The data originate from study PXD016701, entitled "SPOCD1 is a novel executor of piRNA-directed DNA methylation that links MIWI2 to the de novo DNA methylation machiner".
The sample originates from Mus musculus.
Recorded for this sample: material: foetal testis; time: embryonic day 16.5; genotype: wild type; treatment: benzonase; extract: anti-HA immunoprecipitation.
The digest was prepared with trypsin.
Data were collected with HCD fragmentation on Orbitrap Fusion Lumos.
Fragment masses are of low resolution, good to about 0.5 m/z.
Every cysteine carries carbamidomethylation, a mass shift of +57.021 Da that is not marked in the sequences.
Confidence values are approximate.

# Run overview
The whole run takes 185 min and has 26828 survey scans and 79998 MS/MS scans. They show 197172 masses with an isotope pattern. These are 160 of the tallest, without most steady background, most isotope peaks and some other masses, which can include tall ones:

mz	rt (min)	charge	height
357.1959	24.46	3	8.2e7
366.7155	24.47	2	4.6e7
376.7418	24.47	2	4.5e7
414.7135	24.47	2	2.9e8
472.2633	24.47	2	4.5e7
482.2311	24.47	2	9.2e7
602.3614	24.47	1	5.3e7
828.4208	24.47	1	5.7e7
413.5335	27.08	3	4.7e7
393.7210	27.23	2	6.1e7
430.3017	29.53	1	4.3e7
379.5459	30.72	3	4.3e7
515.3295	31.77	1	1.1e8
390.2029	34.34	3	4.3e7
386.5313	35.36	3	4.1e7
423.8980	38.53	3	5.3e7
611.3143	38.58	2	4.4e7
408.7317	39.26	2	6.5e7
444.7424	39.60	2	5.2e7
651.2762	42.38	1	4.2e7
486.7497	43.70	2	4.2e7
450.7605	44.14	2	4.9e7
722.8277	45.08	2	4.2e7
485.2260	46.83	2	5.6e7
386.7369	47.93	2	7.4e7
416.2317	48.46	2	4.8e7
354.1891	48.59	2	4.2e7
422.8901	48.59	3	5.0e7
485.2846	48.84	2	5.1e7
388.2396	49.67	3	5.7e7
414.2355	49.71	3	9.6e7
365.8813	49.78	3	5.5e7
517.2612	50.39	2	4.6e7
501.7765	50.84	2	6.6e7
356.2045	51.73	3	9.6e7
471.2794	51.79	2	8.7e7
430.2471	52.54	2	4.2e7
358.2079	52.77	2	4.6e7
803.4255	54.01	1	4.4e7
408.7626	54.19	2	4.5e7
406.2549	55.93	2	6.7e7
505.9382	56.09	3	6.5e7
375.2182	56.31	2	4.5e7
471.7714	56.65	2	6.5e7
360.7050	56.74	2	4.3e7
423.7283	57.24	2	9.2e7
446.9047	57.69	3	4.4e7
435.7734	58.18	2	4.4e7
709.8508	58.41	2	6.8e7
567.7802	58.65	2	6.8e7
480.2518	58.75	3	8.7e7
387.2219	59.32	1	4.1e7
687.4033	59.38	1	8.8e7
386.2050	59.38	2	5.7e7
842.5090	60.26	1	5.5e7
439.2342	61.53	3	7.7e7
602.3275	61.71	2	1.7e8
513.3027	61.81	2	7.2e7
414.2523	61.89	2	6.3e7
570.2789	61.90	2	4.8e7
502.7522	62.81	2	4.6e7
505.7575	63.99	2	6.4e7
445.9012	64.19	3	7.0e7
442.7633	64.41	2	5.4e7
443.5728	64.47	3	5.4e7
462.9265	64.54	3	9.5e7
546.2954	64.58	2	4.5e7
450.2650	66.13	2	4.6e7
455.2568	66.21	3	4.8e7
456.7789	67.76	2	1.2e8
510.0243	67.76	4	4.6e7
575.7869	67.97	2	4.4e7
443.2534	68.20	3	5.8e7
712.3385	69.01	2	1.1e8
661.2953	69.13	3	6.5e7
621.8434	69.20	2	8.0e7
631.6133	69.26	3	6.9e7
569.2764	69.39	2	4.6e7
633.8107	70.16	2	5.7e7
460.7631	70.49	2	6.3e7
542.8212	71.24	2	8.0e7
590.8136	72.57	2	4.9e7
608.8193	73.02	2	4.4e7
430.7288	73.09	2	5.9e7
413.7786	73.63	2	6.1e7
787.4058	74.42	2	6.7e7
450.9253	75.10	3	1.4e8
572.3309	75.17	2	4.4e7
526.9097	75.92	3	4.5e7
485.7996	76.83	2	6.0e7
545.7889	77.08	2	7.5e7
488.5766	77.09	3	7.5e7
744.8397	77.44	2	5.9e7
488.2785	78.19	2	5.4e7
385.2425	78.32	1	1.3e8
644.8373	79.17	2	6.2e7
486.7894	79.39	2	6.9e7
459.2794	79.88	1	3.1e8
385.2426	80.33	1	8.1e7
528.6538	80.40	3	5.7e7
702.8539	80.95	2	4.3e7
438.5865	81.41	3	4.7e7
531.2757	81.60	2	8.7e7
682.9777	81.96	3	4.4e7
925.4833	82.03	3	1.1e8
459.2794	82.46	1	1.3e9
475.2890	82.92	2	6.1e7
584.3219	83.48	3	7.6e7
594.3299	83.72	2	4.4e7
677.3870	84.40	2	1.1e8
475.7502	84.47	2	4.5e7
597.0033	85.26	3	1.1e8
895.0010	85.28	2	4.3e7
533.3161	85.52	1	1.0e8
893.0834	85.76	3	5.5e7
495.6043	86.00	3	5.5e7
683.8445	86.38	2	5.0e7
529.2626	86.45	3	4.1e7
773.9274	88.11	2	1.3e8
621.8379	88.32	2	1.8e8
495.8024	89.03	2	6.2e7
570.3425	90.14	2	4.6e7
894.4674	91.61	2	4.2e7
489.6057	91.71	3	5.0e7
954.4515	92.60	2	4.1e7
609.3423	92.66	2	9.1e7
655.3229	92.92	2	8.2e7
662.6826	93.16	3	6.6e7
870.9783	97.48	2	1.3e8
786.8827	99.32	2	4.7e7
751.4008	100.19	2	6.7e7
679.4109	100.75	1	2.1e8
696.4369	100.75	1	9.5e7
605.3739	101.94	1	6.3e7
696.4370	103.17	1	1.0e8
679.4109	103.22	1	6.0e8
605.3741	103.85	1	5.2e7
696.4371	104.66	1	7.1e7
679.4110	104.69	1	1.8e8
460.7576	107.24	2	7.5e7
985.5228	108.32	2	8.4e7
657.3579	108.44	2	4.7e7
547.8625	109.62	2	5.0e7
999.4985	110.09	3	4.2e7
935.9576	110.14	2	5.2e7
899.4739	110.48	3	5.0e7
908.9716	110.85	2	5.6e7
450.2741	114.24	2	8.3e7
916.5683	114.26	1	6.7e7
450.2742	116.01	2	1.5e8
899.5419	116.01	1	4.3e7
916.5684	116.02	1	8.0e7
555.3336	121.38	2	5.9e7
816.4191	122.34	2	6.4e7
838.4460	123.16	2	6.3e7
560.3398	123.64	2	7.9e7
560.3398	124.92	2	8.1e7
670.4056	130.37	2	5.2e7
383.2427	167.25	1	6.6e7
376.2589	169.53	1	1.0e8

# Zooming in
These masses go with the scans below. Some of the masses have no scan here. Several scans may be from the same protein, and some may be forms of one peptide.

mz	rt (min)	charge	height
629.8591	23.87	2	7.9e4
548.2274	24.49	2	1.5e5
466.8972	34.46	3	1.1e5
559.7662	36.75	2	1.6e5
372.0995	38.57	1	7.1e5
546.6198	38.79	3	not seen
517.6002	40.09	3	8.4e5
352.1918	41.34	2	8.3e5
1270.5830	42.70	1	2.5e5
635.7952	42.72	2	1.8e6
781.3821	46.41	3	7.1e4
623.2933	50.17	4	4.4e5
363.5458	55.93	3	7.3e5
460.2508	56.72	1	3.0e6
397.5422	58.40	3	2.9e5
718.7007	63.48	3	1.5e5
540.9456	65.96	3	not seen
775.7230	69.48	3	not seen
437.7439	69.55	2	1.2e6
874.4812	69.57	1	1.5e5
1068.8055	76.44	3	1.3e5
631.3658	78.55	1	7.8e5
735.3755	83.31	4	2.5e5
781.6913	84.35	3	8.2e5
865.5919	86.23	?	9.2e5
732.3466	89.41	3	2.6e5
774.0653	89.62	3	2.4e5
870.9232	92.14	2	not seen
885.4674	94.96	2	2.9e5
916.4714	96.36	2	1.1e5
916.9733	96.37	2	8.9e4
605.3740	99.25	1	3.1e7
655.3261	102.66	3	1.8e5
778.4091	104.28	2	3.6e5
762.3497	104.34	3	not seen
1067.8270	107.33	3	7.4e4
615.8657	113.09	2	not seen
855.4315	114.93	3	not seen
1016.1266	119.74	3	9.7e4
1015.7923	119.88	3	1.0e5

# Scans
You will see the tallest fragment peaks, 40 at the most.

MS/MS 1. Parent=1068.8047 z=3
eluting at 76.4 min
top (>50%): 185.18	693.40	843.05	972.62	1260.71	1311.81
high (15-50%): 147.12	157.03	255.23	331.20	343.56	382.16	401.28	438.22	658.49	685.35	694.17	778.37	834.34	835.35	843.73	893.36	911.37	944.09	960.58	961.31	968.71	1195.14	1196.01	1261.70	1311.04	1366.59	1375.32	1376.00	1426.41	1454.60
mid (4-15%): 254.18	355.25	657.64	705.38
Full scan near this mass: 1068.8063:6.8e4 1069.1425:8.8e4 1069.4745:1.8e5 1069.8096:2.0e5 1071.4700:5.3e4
Proposed sequence: LALGTQTMTSSGLGTTPSDACSCEACSERR [0.99]
Source protein: Protein FAM193A (Fam193a, Q3UMC7)
Fragment annotation: 157.03 y1-H2O or a2; 185.18 b2; 331.20 y2; 355.25 b4; 438.22 b5-H2O; 685.35 b7; 693.40 y11^2+; 705.38 y19^3+; 778.37 y6; 843.05 y14^2+; 893.36 y15^2+; 944.09 y16^2+; 972.62 y17^2+; 1195.14 y22^2+; 1260.71 y23^2+; 1311.04 y24^2+; 1375.32 y25^2+; 1454.60 y27^2+

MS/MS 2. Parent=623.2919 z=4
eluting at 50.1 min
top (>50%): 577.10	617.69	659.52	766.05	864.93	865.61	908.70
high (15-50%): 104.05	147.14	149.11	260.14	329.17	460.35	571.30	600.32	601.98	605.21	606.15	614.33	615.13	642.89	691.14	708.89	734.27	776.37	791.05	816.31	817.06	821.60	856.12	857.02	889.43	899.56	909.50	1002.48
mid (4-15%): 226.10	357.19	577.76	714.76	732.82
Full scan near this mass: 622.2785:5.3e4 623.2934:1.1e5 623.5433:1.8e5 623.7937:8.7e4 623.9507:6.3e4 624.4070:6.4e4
Proposed sequence: MQAESQSPTNVDLEDKEREQR [0.90]
Source protein: 182 kDa tankyrase-1-binding protein (Tnks1bp1, P58871)
Fragment annotation: 104.05 immonium M; 260.14 b2; 460.35 b4; 571.30 y4-NH3 or y14-H2O^3+; 577.10 y14^3+; 601.98 y9^2+; 606.15 y15^3+; 659.52 y10^2+; 708.89 y11^2+; 734.27 a7; 766.05 y12^2+ or b14^2+; 816.31 y13^2+; 864.93 y14^2+; 899.56 y15-H2O^2+; 908.70 y15^2+

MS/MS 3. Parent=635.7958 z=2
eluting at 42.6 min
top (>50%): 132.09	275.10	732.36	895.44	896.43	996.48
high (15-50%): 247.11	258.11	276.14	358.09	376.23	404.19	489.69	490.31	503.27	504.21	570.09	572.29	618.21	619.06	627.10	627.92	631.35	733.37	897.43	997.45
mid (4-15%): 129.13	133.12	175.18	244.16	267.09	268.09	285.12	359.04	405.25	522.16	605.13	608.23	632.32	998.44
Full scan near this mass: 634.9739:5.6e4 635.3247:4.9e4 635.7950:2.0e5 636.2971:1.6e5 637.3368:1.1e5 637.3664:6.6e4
Proposed sequence: NCTYTQVQTR [0.99]
Source protein: Transcription elongation factor A protein 1 (Tcea1, P10711) (or a close relative)
Fragment annotation: 175.18 y1; 247.11 a2; 258.11 b2-NH3 or y2-H2O; 275.10 b2; 276.14 y2; 358.09 b3-H2O; 376.23 b3; 404.19 y3; 405.25 y3 isotope; 503.27 y4; 522.16 b4-NH3; 627.10 prec-H2O^2+; 631.35 y5; 632.32 y5 isotope; 732.36 y6; 733.37 y6 isotope; 895.44 y7; 896.43 y7 isotope; 996.48 y8; 997.45 y8 isotope

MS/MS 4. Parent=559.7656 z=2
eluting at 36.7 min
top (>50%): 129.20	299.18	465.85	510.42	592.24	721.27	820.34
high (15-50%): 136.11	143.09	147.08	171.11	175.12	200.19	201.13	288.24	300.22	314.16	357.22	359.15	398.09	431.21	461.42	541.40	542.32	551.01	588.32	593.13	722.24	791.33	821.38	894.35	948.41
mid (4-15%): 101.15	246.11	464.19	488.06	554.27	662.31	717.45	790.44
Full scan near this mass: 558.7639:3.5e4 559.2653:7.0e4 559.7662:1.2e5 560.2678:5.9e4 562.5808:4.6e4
Proposed sequence: VAQVEGACER [0.99]
Source protein: EMILIN-3 (Emilin3, P59900)
Fragment annotation: 143.09 a2; 171.11 b2; 175.12 y1; 299.18 b3; 398.09 b4; 464.19 y3; 510.42 y9^2+; 551.01 prec-H2O^2+; 592.24 y5; 593.13 y5 isotope; 721.27 y6; 722.24 y6 isotope; 820.34 y7; 821.38 y7 isotope; 948.41 y8

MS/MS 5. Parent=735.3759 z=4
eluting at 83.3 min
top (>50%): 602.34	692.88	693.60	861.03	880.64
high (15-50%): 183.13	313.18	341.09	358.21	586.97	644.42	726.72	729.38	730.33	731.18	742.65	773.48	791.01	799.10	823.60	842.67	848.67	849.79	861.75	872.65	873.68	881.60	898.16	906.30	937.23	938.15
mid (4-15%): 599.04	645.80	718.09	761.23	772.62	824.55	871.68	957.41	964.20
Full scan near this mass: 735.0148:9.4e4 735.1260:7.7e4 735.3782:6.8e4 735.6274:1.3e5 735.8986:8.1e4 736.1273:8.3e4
Proposed sequence: QAGTPLAEDQDQSLVPDKEGVKELVDR selected as M+1 [0.90]
Source protein: Protein FAM193A (Fam193a, Q3UMC7)
Fragment annotation: 183.13 b2-NH3; 341.09 b4-NH3; 358.21 b4; 586.97 y10^2+; 644.42 y11^2+; 692.88 y12^2+; 742.65 y13^2+; 791.01 y21^3+; 799.10 y14^2+; 842.67 y15^2+; 861.03 y23^3+; 906.30 y16^2+; 937.23 y26^3+; 964.20 y17^2+

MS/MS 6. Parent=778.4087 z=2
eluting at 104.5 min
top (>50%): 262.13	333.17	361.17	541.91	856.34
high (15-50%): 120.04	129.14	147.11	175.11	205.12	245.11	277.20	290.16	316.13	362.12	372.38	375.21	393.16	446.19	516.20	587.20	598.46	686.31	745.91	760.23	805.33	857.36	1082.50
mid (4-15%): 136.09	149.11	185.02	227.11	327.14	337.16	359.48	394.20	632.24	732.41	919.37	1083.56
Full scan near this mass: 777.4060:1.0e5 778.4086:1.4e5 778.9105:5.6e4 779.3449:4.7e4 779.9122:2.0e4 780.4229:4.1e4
Proposed sequence: GFGVIPEGLVAPEDR [0.99]
Source protein: EMILIN-3 (Emilin3, P59900)
Fragment annotation: 120.04 immonium F; 175.11 y1; 205.12 b2; 262.13 b3; 290.16 y2; 333.17 a4; 361.17 b4; 362.12 b4 isotope; 516.20 y4; 541.91 y10^2+; 587.20 y5; 598.46 y11^2+; 686.31 y6; 856.34 y8; 857.36 y8 isotope; 1082.50 y10; 1083.56 y10 isotope

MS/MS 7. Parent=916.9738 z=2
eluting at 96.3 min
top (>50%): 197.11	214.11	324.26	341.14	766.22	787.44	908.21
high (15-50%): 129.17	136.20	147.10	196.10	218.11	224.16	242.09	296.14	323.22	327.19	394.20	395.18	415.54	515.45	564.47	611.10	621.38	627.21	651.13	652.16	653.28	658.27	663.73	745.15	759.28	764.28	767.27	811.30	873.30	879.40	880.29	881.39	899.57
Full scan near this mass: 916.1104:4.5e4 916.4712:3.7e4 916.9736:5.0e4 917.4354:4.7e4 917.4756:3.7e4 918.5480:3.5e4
Proposed sequence: QLVAQSGVAVIDCSWAK selected as M+1 [0.99]
Source protein: 18S rRNA aminocarboxypropyltransferase (Tsr3, Q5HZH2)
Fragment annotation: 147.10 y1; 214.11 a2; 218.11 y2; 224.16 b2-H2O; 242.09 b2; 323.22 b3-H2O; 341.14 b3; 394.20 b4-H2O; 395.18 b4-NH3; 627.21 b6; 651.13 y5; 766.22 y6; 879.40 y7

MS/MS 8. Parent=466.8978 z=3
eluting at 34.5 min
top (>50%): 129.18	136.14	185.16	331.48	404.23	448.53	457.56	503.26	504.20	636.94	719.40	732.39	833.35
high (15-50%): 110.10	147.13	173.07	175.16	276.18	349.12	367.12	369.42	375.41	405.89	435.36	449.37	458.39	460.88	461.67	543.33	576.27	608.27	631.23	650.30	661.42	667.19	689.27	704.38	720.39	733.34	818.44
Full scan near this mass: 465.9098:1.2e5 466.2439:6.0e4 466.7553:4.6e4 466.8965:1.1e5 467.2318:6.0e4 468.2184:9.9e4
Compared with scan 3, this peptide measures about 128.09 Da heavier. Shared peaks include scan 3's y1, y2, y3, y4, y5 and y6.
Proposed sequence: KNCTYTQVQTR [0.99]
Source protein: Transcription elongation factor A protein 1 (Tcea1, P10711) (or a close relative)
Fragment annotation: 136.14 immonium Y; 175.16 y1; 276.18 y2; 367.12 y6^2+; 404.23 y3; 448.53 y7^2+ or b7^2+; 460.88 prec-H2O^3+; 503.26 y4; 631.23 y5; 667.19 b5; 732.39 y6; 733.34 y6 isotope

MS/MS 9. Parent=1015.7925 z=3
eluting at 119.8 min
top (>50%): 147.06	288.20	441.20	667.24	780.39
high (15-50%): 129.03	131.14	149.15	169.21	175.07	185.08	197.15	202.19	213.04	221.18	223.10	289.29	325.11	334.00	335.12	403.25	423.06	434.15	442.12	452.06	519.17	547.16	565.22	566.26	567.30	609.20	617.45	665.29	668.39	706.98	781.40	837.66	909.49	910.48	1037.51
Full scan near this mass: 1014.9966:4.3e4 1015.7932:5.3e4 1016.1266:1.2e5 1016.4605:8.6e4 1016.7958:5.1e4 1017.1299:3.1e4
Proposed sequence: SYNSICTTSNDEPDLDPVQELTYDLR [0.90]
Source protein: WD repeat-containing protein 11 (Wdr11, Q8K1X1)
Fragment annotation: 175.07 y1; 202.19 y3^2+; 223.10 a2; 288.20 y2; 403.25 y3; 434.15 b4-H2O; 452.06 b4; 519.17 y8^2+; 547.16 b5-H2O; 565.22 b5; 566.26 y4; 617.45 y10^2+; 667.24 y5; 668.39 y5 isotope; 780.39 y6; 781.40 y6 isotope; 837.66 y14^2+; 909.49 y7; 910.48 y7 isotope; 1037.51 y8

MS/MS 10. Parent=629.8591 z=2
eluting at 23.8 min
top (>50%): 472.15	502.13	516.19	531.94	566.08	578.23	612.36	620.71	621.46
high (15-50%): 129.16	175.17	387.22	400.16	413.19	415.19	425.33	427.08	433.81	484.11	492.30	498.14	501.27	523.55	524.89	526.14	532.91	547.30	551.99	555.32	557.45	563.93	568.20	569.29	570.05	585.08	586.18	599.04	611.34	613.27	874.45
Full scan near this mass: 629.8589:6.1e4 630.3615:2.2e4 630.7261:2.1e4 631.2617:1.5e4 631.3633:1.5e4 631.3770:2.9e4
Proposed sequence: KQKGAETELVR [0.70]
Source protein: 28S rRNA (cytosine-C(5))-methyltransferase (Nop2, Q922K7), if the peptide is right
Fragment annotation: 175.17 y1; 387.22 y3; 425.33 b4-NH3; 502.13 y9^2+; 516.19 y4; 566.08 y10^2+; 620.71 prec-H2O^2+; 874.45 y8

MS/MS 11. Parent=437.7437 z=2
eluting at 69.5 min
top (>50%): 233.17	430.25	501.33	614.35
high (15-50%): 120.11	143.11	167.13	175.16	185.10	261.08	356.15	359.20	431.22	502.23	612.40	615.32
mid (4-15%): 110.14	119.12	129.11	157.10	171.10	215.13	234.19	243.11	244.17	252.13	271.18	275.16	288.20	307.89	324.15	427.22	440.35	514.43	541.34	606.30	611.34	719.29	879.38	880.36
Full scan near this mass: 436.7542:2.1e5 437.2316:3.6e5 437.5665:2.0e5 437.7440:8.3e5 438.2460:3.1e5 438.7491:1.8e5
Proposed sequence: EMLAAALR [0.99]
Source protein: Transcription elongation factor A protein 1 (Tcea1, P10711)
Fragment annotation: 157.10 y1-H2O; 175.16 y1; 233.17 a2; 243.11 b2-H2O; 261.08 b2; 271.18 y2-NH3; 288.20 y2; 307.89 y6^2+; 356.15 b3-H2O; 359.20 y3; 427.22 b4-H2O; 430.25 y4; 431.22 y4 isotope; 501.33 y5; 502.23 y5 isotope; 614.35 y6; 615.32 y6 isotope

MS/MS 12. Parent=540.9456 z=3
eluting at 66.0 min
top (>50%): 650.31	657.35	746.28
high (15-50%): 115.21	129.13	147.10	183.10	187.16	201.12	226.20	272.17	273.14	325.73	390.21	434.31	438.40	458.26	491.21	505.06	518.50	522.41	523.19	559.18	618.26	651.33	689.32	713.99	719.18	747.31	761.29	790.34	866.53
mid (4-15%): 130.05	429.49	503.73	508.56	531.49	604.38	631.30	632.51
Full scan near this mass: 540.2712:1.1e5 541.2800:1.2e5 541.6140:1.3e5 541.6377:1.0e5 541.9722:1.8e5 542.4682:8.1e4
Proposed sequence: KMNMLAGPQPYGVSK [0.99]
Source protein: 182 kDa tankyrase-1-binding protein (Tnks1bp1, P58871)
Fragment annotation: 129.13 y1-H2O; 147.10 y1; 325.73 y6^2+; 390.21 y4; 438.40 y8^2+; 505.06 b4; 618.26 b5; 650.31 y6; 651.33 y6 isotope; 689.32 b6; 746.28 b7; 747.31 b7 isotope

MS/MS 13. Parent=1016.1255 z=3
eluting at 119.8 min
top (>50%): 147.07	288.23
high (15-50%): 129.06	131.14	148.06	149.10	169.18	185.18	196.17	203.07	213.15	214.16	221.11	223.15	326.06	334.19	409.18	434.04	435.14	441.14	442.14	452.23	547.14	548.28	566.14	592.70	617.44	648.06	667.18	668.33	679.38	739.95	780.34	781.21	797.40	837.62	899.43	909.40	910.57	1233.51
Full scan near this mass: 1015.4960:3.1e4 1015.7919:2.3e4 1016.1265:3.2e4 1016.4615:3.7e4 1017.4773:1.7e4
Proposed sequence: SYNSICTTSNDEPDLDPVQELTYDLR selected as M+1 [0.90]
Source protein: WD repeat-containing protein 11 (Wdr11, Q8K1X1)
Fragment annotation: 223.15 a2; 288.23 y2; 334.19 y5^2+; 434.04 b4-H2O; 452.23 b4; 547.14 b5-H2O; 566.14 y4; 617.44 y10^2+; 667.18 y5; 780.34 y6; 781.21 y6 isotope; 837.62 y14^2+; 909.40 y7; 910.57 y7 isotope; 1233.51 y10

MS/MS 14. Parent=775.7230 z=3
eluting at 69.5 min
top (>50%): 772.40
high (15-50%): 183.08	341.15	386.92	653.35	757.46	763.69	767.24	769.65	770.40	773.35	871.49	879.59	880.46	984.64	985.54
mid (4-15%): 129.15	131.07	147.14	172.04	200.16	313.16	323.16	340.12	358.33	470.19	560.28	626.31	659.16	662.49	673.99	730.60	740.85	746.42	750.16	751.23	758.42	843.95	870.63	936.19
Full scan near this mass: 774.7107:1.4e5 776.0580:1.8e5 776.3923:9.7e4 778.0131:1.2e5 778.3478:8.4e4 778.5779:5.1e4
Proposed sequence: QAGTPLAEDQDQSLVPDKEGVK [0.90]
Source protein: Protein FAM193A (Fam193a, Q3UMC7)
Fragment annotation: 129.15 y1-H2O or b3^2+; 147.14 y1; 172.04 a2; 183.08 b2-NH3; 200.16 b2; 340.12 b4-H2O; 341.15 b4-NH3; 358.33 b4; 386.92 y7^2+; 560.28 y5; 662.49 b13-H2O^2+; 772.40 y7; 773.35 y7 isotope; 843.95 y15^2+; 870.63 y16-H2O^2+; 871.49 y8; 879.59 y16^2+; 936.19 y17^2+; 984.64 y9 or y18^2+

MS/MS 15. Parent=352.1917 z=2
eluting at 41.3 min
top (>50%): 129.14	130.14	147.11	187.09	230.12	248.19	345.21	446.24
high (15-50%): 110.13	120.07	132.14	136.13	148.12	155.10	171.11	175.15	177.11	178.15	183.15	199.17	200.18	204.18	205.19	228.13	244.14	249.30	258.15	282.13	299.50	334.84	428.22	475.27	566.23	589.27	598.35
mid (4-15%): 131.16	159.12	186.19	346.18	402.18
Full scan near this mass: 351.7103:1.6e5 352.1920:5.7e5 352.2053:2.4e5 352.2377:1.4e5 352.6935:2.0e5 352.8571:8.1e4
Proposed sequence: unknown

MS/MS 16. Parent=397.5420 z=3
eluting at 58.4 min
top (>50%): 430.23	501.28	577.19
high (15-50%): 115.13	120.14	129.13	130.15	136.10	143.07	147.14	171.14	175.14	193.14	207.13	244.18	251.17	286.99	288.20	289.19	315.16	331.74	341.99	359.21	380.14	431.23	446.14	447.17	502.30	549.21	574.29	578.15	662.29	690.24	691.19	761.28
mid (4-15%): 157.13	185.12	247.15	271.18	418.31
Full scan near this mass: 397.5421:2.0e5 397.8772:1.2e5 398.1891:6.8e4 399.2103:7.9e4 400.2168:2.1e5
Against scan 11, this peptide measures about 316.13 Da heavier. The peaks in common include that scan's y1, y2, y3, y4 and y5. Moved by the same mass: scan 11's b2 to 577.19 (b4 here).
Proposed sequence: CREMLAAALR [0.99]
Source protein: Transcription elongation factor A protein 1 (Tcea1, P10711)
Fragment annotation: 157.13 y1-H2O; 175.14 y1; 251.17 y5^2+; 271.18 y2-NH3; 288.20 y2; 359.21 y3; 430.23 y4; 431.23 y4 isotope; 446.14 b3; 447.17 b3 isotope; 501.28 y5; 502.30 y5 isotope; 577.19 b4; 578.15 b4 isotope; 690.24 b5; 691.19 b5 isotope; 761.28 b6

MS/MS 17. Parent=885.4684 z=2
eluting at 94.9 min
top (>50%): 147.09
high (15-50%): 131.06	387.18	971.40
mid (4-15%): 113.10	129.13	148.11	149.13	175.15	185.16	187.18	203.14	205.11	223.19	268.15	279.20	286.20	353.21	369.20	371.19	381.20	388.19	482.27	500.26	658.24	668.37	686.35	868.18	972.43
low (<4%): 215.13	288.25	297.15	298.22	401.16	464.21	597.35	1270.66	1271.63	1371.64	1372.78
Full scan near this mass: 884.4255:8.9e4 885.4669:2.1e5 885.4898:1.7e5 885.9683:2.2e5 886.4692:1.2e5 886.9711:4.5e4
Proposed sequence: LATLTGELSPESAIPDR [0.99]
Source protein: EMILIN-3 (Emilin3, P59900)
Fragment annotation: 175.15 y1; 185.16 b2; 268.15 b3-H2O; 286.20 b3; 369.20 y3-H2O; 371.19 a4; 381.20 b4-H2O; 387.18 y3; 388.19 y3 isotope; 668.37 b7-H2O; 686.35 b7; 971.40 y9; 972.43 y9 isotope; 1371.64 y13; 1372.78 y13 isotope

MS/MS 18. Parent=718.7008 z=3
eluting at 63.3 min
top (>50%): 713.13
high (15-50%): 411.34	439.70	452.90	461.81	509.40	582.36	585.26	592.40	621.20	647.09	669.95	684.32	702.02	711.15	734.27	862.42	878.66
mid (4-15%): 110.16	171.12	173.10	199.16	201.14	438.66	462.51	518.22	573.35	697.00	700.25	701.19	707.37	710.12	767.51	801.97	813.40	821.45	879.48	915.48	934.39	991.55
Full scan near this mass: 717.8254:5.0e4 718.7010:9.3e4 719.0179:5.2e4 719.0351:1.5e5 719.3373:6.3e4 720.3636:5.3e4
Proposed sequence: RVEAEVHTIQEQISSQGSR [0.99]
Source protein: EMILIN-3 (Emilin3, P59900)
Fragment annotation: 110.16 immonium H; 411.34 b7^2+; 461.81 b8^2+; 509.40 b9-H2O^2+; 518.22 b9^2+; 573.35 b10-H2O^2+; 582.36 b10^2+; 585.26 b5; 621.20 y6; 647.09 b11^2+; 684.32 b6; 702.02 b12-H2O^2+; 711.15 b12^2+; 734.27 y7; 767.51 b13^2+; 801.97 b14-H2O^2+; 821.45 b7; 862.42 y8; 991.55 y9

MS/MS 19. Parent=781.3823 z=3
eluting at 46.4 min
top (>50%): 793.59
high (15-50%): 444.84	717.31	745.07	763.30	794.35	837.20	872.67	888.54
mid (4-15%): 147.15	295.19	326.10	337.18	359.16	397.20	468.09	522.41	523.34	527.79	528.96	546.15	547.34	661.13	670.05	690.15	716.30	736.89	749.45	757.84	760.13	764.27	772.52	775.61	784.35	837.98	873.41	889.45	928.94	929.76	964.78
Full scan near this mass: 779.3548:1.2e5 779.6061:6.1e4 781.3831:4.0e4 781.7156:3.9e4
Proposed sequence: AASGGAALASPGPGSGSGTPTGSGGKER [0.90]
Source protein: Ras-interacting protein 1 (Rasip1, Q3U0S6)
Fragment annotation: 326.10 b5-H2O; 397.20 b6-H2O; 444.84 y9^2+; 468.09 b7-H2O; 546.15 y5; 690.15 y7; 716.30 y16^2+; 745.07 y17^2+; 757.84 y27^3+; 775.61 prec-H2O^3+; 784.35 y18-H2O^2+; 793.59 y18^2+; 837.20 y19^2+; 872.67 y20^2+; 888.54 y9; 889.45 y9 isotope; 928.94 y21^2+; 964.78 y22^2+

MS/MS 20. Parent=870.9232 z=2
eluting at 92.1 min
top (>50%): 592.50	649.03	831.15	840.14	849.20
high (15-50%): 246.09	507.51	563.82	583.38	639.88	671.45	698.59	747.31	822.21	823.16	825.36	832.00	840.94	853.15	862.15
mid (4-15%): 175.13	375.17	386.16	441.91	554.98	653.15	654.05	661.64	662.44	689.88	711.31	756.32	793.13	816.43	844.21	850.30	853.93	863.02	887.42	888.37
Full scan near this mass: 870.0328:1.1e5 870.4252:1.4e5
Proposed sequence: not identified

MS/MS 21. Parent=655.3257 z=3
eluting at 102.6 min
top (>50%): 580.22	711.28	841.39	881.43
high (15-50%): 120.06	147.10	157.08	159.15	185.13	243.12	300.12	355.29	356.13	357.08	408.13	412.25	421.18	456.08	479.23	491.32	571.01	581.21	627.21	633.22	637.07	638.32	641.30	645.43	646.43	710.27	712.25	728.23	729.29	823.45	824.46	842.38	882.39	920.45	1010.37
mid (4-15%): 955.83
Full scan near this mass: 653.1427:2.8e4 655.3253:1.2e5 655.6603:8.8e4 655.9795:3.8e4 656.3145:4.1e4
Proposed sequence: SPPSGSQSLLEGIMTASSSK [0.99]
Source protein: 182 kDa tankyrase-1-binding protein (Tnks1bp1, P58871)
Fragment annotation: 147.10 y1; 157.08 a2; 185.13 b2; 356.13 y7^2+; 408.13 y4; 421.18 b9^2+; 479.23 y5; 571.01 b12^2+; 580.22 y6; 581.21 y6 isotope; 627.21 b13^2+; 641.30 b7; 710.27 b8-H2O; 711.28 y7; 712.25 y7 isotope; 728.23 b8; 729.29 b8 isotope; 823.45 b9-H2O; 824.46 y8; 841.39 b9; 842.38 b9 isotope; 881.43 y9; 882.39 y9 isotope; 1010.37 y10

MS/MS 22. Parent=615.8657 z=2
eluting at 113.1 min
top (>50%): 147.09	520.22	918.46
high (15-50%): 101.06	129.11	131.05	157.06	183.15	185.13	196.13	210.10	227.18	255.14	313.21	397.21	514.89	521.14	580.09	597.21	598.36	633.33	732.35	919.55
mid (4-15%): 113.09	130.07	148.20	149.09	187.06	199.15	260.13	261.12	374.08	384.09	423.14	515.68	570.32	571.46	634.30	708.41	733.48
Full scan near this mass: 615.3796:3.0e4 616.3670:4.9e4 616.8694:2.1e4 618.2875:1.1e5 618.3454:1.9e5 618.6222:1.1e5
Proposed sequence: ALQWVIPYIK [0.99]
Source protein: CAAX box 1 homolog A (Human) (Rtl8b, Q9D1F0)
Fragment annotation: 129.11 y1-H2O; 147.09 y1; 157.06 a2; 185.13 b2; 260.13 y2; 313.21 b3; 423.14 y3; 520.22 y4; 521.14 y4 isotope; 570.32 a5; 598.36 b5; 633.33 y5; 634.30 y5 isotope; 732.35 y6; 733.48 y6 isotope; 918.46 y7; 919.55 y7 isotope

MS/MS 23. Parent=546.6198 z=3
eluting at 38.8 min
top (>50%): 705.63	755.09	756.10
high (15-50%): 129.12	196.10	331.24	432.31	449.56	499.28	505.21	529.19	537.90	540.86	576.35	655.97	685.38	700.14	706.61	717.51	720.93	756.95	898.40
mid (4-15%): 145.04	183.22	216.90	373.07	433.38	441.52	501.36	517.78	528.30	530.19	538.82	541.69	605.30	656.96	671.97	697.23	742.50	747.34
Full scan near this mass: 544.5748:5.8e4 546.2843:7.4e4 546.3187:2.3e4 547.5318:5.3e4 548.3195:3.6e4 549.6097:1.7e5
Proposed sequence: KVVTGENNFTDTRR selected as M+1 [0.99]
Source protein: Protein FAM193A (Fam193a, Q3UMC7)
Fragment annotation: 216.90 y3^2+; 331.24 y2; 432.31 y3; 605.30 y10^2+; 655.97 y11^2+; 705.63 y12^2+; 755.09 y13^2+

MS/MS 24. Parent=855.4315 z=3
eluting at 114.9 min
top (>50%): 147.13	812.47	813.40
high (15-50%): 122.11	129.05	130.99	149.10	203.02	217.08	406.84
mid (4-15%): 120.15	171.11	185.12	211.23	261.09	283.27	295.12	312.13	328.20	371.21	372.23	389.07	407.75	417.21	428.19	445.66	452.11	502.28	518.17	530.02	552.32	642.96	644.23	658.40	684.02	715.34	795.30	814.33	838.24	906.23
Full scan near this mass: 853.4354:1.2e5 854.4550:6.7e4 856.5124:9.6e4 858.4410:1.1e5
Proposed sequence: NSSGVSPLYSPVSFCGIPGGVLQNK [0.90]
Source protein: WD repeat-containing protein 11 (Wdr11, Q8K1X1)
Fragment annotation: 120.15 immonium F; 129.05 y1-H2O; 147.13 y1; 185.12 b2-NH3; 261.09 y2; 328.20 b4-H2O; 371.21 y3-H2O; 389.07 y3; 406.84 y8^2+; 417.21 a5; 428.19 b5-NH3; 502.28 y4; 658.40 y6; 715.34 y7; 812.47 y8; 813.40 y8 isotope

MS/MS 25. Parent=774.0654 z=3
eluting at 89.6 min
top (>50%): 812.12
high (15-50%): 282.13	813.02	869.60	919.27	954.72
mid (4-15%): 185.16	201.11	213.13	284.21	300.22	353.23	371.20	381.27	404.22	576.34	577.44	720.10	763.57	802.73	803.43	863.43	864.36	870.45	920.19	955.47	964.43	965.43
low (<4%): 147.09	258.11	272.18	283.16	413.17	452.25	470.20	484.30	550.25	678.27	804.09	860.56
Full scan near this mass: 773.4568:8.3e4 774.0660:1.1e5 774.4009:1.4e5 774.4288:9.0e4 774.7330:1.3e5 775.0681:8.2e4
Proposed sequence: LSVLAVDPSSCTSGGSLLGDKTR [0.99]
Source protein: Methylmalonic aciduria type A homolog, mitochondrial (Mmaa, Q8C7H1)
Fragment annotation: 201.11 b2; 258.11 y2-H2O; 272.18 a3; 282.13 b3-H2O; 300.22 b3; 404.22 y3; 413.17 b4; 484.30 b5; 576.34 y5; 720.10 y14^2+; 763.57 y15^2+; 812.12 y16^2+; 860.56 y17-H2O^2+; 869.60 y17^2+; 919.27 y18^2+; 954.72 y19^2+

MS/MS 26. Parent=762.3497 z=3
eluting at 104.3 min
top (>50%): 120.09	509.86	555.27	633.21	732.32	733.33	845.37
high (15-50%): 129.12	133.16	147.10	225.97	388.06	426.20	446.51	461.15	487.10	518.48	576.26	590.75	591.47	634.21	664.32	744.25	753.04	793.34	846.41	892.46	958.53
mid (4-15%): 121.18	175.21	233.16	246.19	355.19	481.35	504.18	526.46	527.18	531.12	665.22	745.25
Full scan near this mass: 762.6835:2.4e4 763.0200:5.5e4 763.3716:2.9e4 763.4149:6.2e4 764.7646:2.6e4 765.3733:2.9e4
Proposed sequence: QM[Oxidation]EVCEVCGAFLIVGDAQSR [0.99]
Source protein: Luc7-like protein 3 (Luc7l3, Q5SUF2)
Fragment annotation: 120.09 immonium F; 175.21 y1; 388.06 b3-NH3; 461.15 y4; 487.10 b4-NH3; 504.18 b4; 555.27 b9^2+; 576.26 y5; 590.75 b10^2+; 633.21 y6; 634.21 y6 isotope; 664.32 b5 or b11^2+; 732.32 y7; 733.33 y7 isotope; 793.34 b6; 845.37 y8; 846.41 y8 isotope; 892.46 b7; 958.53 y9

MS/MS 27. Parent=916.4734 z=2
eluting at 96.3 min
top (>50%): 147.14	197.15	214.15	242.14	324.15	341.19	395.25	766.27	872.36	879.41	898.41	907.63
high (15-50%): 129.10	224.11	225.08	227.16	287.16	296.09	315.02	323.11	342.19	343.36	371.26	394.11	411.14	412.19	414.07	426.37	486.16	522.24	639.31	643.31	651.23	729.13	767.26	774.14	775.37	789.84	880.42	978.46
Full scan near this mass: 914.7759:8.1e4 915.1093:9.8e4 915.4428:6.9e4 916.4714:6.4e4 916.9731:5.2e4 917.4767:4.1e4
Proposed sequence: QLVAQSGVAVIDCSWAK [0.99]
Source protein: 18S rRNA aminocarboxypropyltransferase (Tsr3, Q5HZH2)
Fragment annotation: 129.10 y1-H2O; 147.14 y1; 214.15 a2; 224.11 b2-H2O; 225.08 b2-NH3; 242.14 b2; 323.11 b3-H2O; 324.15 b3-NH3; 341.19 b3; 394.11 b4-H2O; 395.25 b4-NH3; 412.19 b4; 522.24 b5-H2O; 651.23 y5; 766.27 y6; 767.26 y6 isotope; 879.41 y7; 880.42 y7 isotope; 907.63 prec-H2O^2+; 978.46 y8

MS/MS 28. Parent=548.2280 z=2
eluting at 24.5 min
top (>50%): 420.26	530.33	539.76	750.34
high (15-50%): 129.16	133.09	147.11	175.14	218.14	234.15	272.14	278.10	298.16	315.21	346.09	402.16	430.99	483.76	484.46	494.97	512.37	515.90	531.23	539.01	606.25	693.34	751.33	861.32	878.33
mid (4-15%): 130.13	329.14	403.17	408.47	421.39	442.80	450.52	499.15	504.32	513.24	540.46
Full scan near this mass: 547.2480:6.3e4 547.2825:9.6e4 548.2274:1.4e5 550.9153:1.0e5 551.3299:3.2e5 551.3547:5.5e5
Proposed sequence: CGQGSGEGSTR [0.99]
Source protein: 182 kDa tankyrase-1-binding protein (Tnks1bp1, P58871)
Fragment annotation: 133.09 a1; 175.14 y1; 218.14 b2; 329.14 b3-NH3; 346.09 b3; 420.26 y4; 421.39 y4 isotope; 539.01 prec-H2O^2+; 606.25 y6; 693.34 y7; 750.34 y8; 751.33 y8 isotope; 878.33 y9

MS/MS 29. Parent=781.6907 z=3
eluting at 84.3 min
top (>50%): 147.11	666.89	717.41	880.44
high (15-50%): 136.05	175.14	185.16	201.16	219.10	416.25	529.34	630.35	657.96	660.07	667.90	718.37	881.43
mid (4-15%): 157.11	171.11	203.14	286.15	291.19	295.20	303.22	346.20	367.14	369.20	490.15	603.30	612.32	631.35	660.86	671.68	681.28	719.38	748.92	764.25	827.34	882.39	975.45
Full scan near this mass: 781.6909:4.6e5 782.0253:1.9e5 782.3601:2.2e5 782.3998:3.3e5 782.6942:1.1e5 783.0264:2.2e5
Proposed sequence: LGTTTHDTCTEDMYSTLLQR [0.99]
Source protein: Protein FAM193A (Fam193a, Q3UMC7)
Fragment annotation: 136.05 immonium Y; 157.11 y1-H2O; 171.11 b2; 175.14 y1; 286.15 y2-NH3; 303.22 y2; 416.25 y3; 529.34 y4; 612.32 y5-H2O; 630.35 y5; 631.35 y5 isotope; 657.96 b12-H2O^2+ or y16^3+; 666.89 b12^2+; 717.41 y6; 718.37 y6 isotope; 827.34 b8; 880.44 y7; 881.43 y7 isotope

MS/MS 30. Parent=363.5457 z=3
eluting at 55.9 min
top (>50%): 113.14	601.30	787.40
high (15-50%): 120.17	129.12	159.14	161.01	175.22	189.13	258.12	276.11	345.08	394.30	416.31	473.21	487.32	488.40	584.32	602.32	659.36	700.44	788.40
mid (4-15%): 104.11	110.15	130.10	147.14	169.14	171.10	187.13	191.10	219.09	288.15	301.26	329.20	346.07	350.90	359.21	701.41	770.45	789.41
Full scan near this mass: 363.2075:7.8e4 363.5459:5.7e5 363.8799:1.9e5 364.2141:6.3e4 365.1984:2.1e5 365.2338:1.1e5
Proposed sequence: IGMSVNALRK [0.99]
Source protein: Transcription elongation factor A protein 1 (Tcea1, P10711)
Fragment annotation: 104.11 immonium M; 129.12 y1-H2O; 147.14 y1; 171.10 b2; 301.26 y5^2+; 350.90 y6^2+; 416.31 y3; 487.32 y4; 584.32 b6-H2O or y5-NH3; 601.30 y5; 700.44 y6; 701.41 y6 isotope; 770.45 y7-NH3; 787.40 y7; 788.40 y7 isotope

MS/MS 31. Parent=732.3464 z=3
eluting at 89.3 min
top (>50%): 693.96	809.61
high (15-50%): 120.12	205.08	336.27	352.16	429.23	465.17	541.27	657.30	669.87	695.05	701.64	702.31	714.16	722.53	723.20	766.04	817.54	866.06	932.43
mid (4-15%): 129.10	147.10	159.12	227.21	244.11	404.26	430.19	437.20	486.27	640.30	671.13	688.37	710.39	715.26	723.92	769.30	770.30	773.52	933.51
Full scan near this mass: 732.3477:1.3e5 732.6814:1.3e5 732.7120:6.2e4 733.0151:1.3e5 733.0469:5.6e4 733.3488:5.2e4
Proposed sequence: GM[Oxidation]FLISSGPPEMYEVHAASR [0.99]
Source protein: Rho guanine nucleotide exchange factor 2 (Arhgef2, Q60875)
Fragment annotation: 120.12 immonium F; 205.08 b2; 244.11 y2-H2O; 352.16 b3; 404.26 y4; 437.20 a4; 465.17 b4; 541.27 y5; 640.30 y6; 693.96 y12^2+; 722.53 y13^2+; 766.04 y14^2+; 769.30 y7; 809.61 y15^2+; 866.06 y16^2+; 932.43 y8; 933.51 y8 isotope

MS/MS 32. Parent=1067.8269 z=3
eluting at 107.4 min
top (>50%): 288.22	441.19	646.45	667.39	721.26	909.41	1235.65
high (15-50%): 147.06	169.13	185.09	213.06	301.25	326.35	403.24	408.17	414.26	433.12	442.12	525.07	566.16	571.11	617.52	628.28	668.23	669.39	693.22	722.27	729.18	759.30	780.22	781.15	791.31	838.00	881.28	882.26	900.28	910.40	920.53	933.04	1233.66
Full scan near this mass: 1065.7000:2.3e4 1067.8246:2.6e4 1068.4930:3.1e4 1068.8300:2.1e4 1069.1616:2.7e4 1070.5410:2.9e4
Against scan 9, this peptide measures about 156.10 Da heavier. The peaks in common include scan 9's y2, y3, y4, y5, y6, y7 and y10^2+. Shifted by that mass: that scan's b5 to 721.26 (b6 here).
Proposed sequence: RSYNSICTTSNDEPDLDPVQELTYDLR [0.90]
Source protein: WD repeat-containing protein 11 (Wdr11, Q8K1X1)
Fragment annotation: 288.22 y2; 403.24 y3; 441.19 b7^2+; 566.16 y4; 617.52 y10^2+; 667.39 y5; 668.23 y5 isotope; 721.26 b6; 780.22 y6; 881.28 b7; 909.41 y7; 910.40 y7 isotope; 1233.66 y10

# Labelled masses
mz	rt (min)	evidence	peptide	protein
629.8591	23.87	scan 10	KQKGAETELVR (uncertain)	Nop2, if the peptide is right
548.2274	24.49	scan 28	CGQGSGEGSTR	Tnks1bp1
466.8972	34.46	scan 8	KNCTYTQVQTR	Tcea1 (or a close relative)
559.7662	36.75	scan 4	VAQVEGACER	Emilin3
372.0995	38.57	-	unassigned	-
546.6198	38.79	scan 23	KVVTGENNFTDTRR selected as M+1	Fam193a
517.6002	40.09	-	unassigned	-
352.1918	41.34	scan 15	unassigned	-
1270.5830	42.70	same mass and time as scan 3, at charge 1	NCTYTQVQTR	Tcea1 (or a close relative)
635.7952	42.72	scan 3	NCTYTQVQTR	Tcea1 (or a close relative)
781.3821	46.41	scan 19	AASGGAALASPGPGSGSGTPTGSGGKER	Rasip1
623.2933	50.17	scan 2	MQAESQSPTNVDLEDKEREQR	Tnks1bp1
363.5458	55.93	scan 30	IGMSVNALRK	Tcea1
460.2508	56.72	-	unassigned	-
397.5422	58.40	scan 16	CREMLAAALR	Tcea1
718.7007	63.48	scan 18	RVEAEVHTIQEQISSQGSR	Emilin3
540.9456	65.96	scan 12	KMNMLAGPQPYGVSK	Tnks1bp1
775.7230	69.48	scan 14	QAGTPLAEDQDQSLVPDKEGVK	Fam193a
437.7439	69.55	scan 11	EMLAAALR	Tcea1
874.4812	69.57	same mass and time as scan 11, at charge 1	EMLAAALR	Tcea1
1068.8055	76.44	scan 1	LALGTQTMTSSGLGTTPSDACSCEACSERR	Fam193a
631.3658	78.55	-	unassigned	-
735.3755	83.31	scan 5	QAGTPLAEDQDQSLVPDKEGVKELVDR selected as M+1	Fam193a
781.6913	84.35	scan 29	LGTTTHDTCTEDMYSTLLQR	Fam193a
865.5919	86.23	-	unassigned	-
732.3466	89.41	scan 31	GM[Oxidation]FLISSGPPEMYEVHAASR	Arhgef2
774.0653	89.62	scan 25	LSVLAVDPSSCTSGGSLLGDKTR	Mmaa
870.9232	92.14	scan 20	unassigned	-
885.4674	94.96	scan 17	LATLTGELSPESAIPDR	Emilin3
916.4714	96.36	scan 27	QLVAQSGVAVIDCSWAK	Tsr3
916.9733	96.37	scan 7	QLVAQSGVAVIDCSWAK selected as M+1	Tsr3
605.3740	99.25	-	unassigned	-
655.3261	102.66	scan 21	SPPSGSQSLLEGIMTASSSK	Tnks1bp1
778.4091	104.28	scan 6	GFGVIPEGLVAPEDR	Emilin3
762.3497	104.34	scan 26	QM[Oxidation]EVCEVCGAFLIVGDAQSR	Luc7l3
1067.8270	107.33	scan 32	RSYNSICTTSNDEPDLDPVQELTYDLR	Wdr11
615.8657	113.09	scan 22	ALQWVIPYIK	Rtl8b
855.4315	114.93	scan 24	NSSGVSPLYSPVSFCGIPGGVLQNK	Wdr11
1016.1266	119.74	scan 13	SYNSICTTSNDEPDLDPVQELTYDLR selected as M+1	Wdr11
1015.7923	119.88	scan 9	SYNSICTTSNDEPDLDPVQELTYDLR	Wdr11

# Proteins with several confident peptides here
- Scans 1, 5, 14, 23 and 29: 5 peptides of Protein FAM193A (Fam193a, Q3UMC7). These scans cover residues 98-127, 157-183, 304-323 and 383-396 of its 789 residues.
- Scans 2, 12, 21 and 28: 4 peptides of 182 kDa tankyrase-1-binding protein (Tnks1bp1, P58871). These scans cover residues 80-94, 779-789, 1057-1077 and 1437-1456 of its 1720 residues.
- Scans 3, 8, 11, 16 and 30: 5 peptides of Transcription elongation factor A protein 1 (Tcea1, P10711). These scans cover residues 46-55, 144-153 and 269-279 of its 301 residues. 2 of the peptides could also come from a close relative.
- Scans 4, 6, 17 and 18: 4 peptides of EMILIN-3 (Emilin3, P59900). These scans cover residues 218-232, 474-490, 618-636 and 686-695 of its 758 residues.
- Scans 9, 13, 24 and 32: 3 peptides of WD repeat-containing protein 11 (Wdr11, Q8K1X1). These scans cover residues 318-344 and 396-420 of its 1223 residues.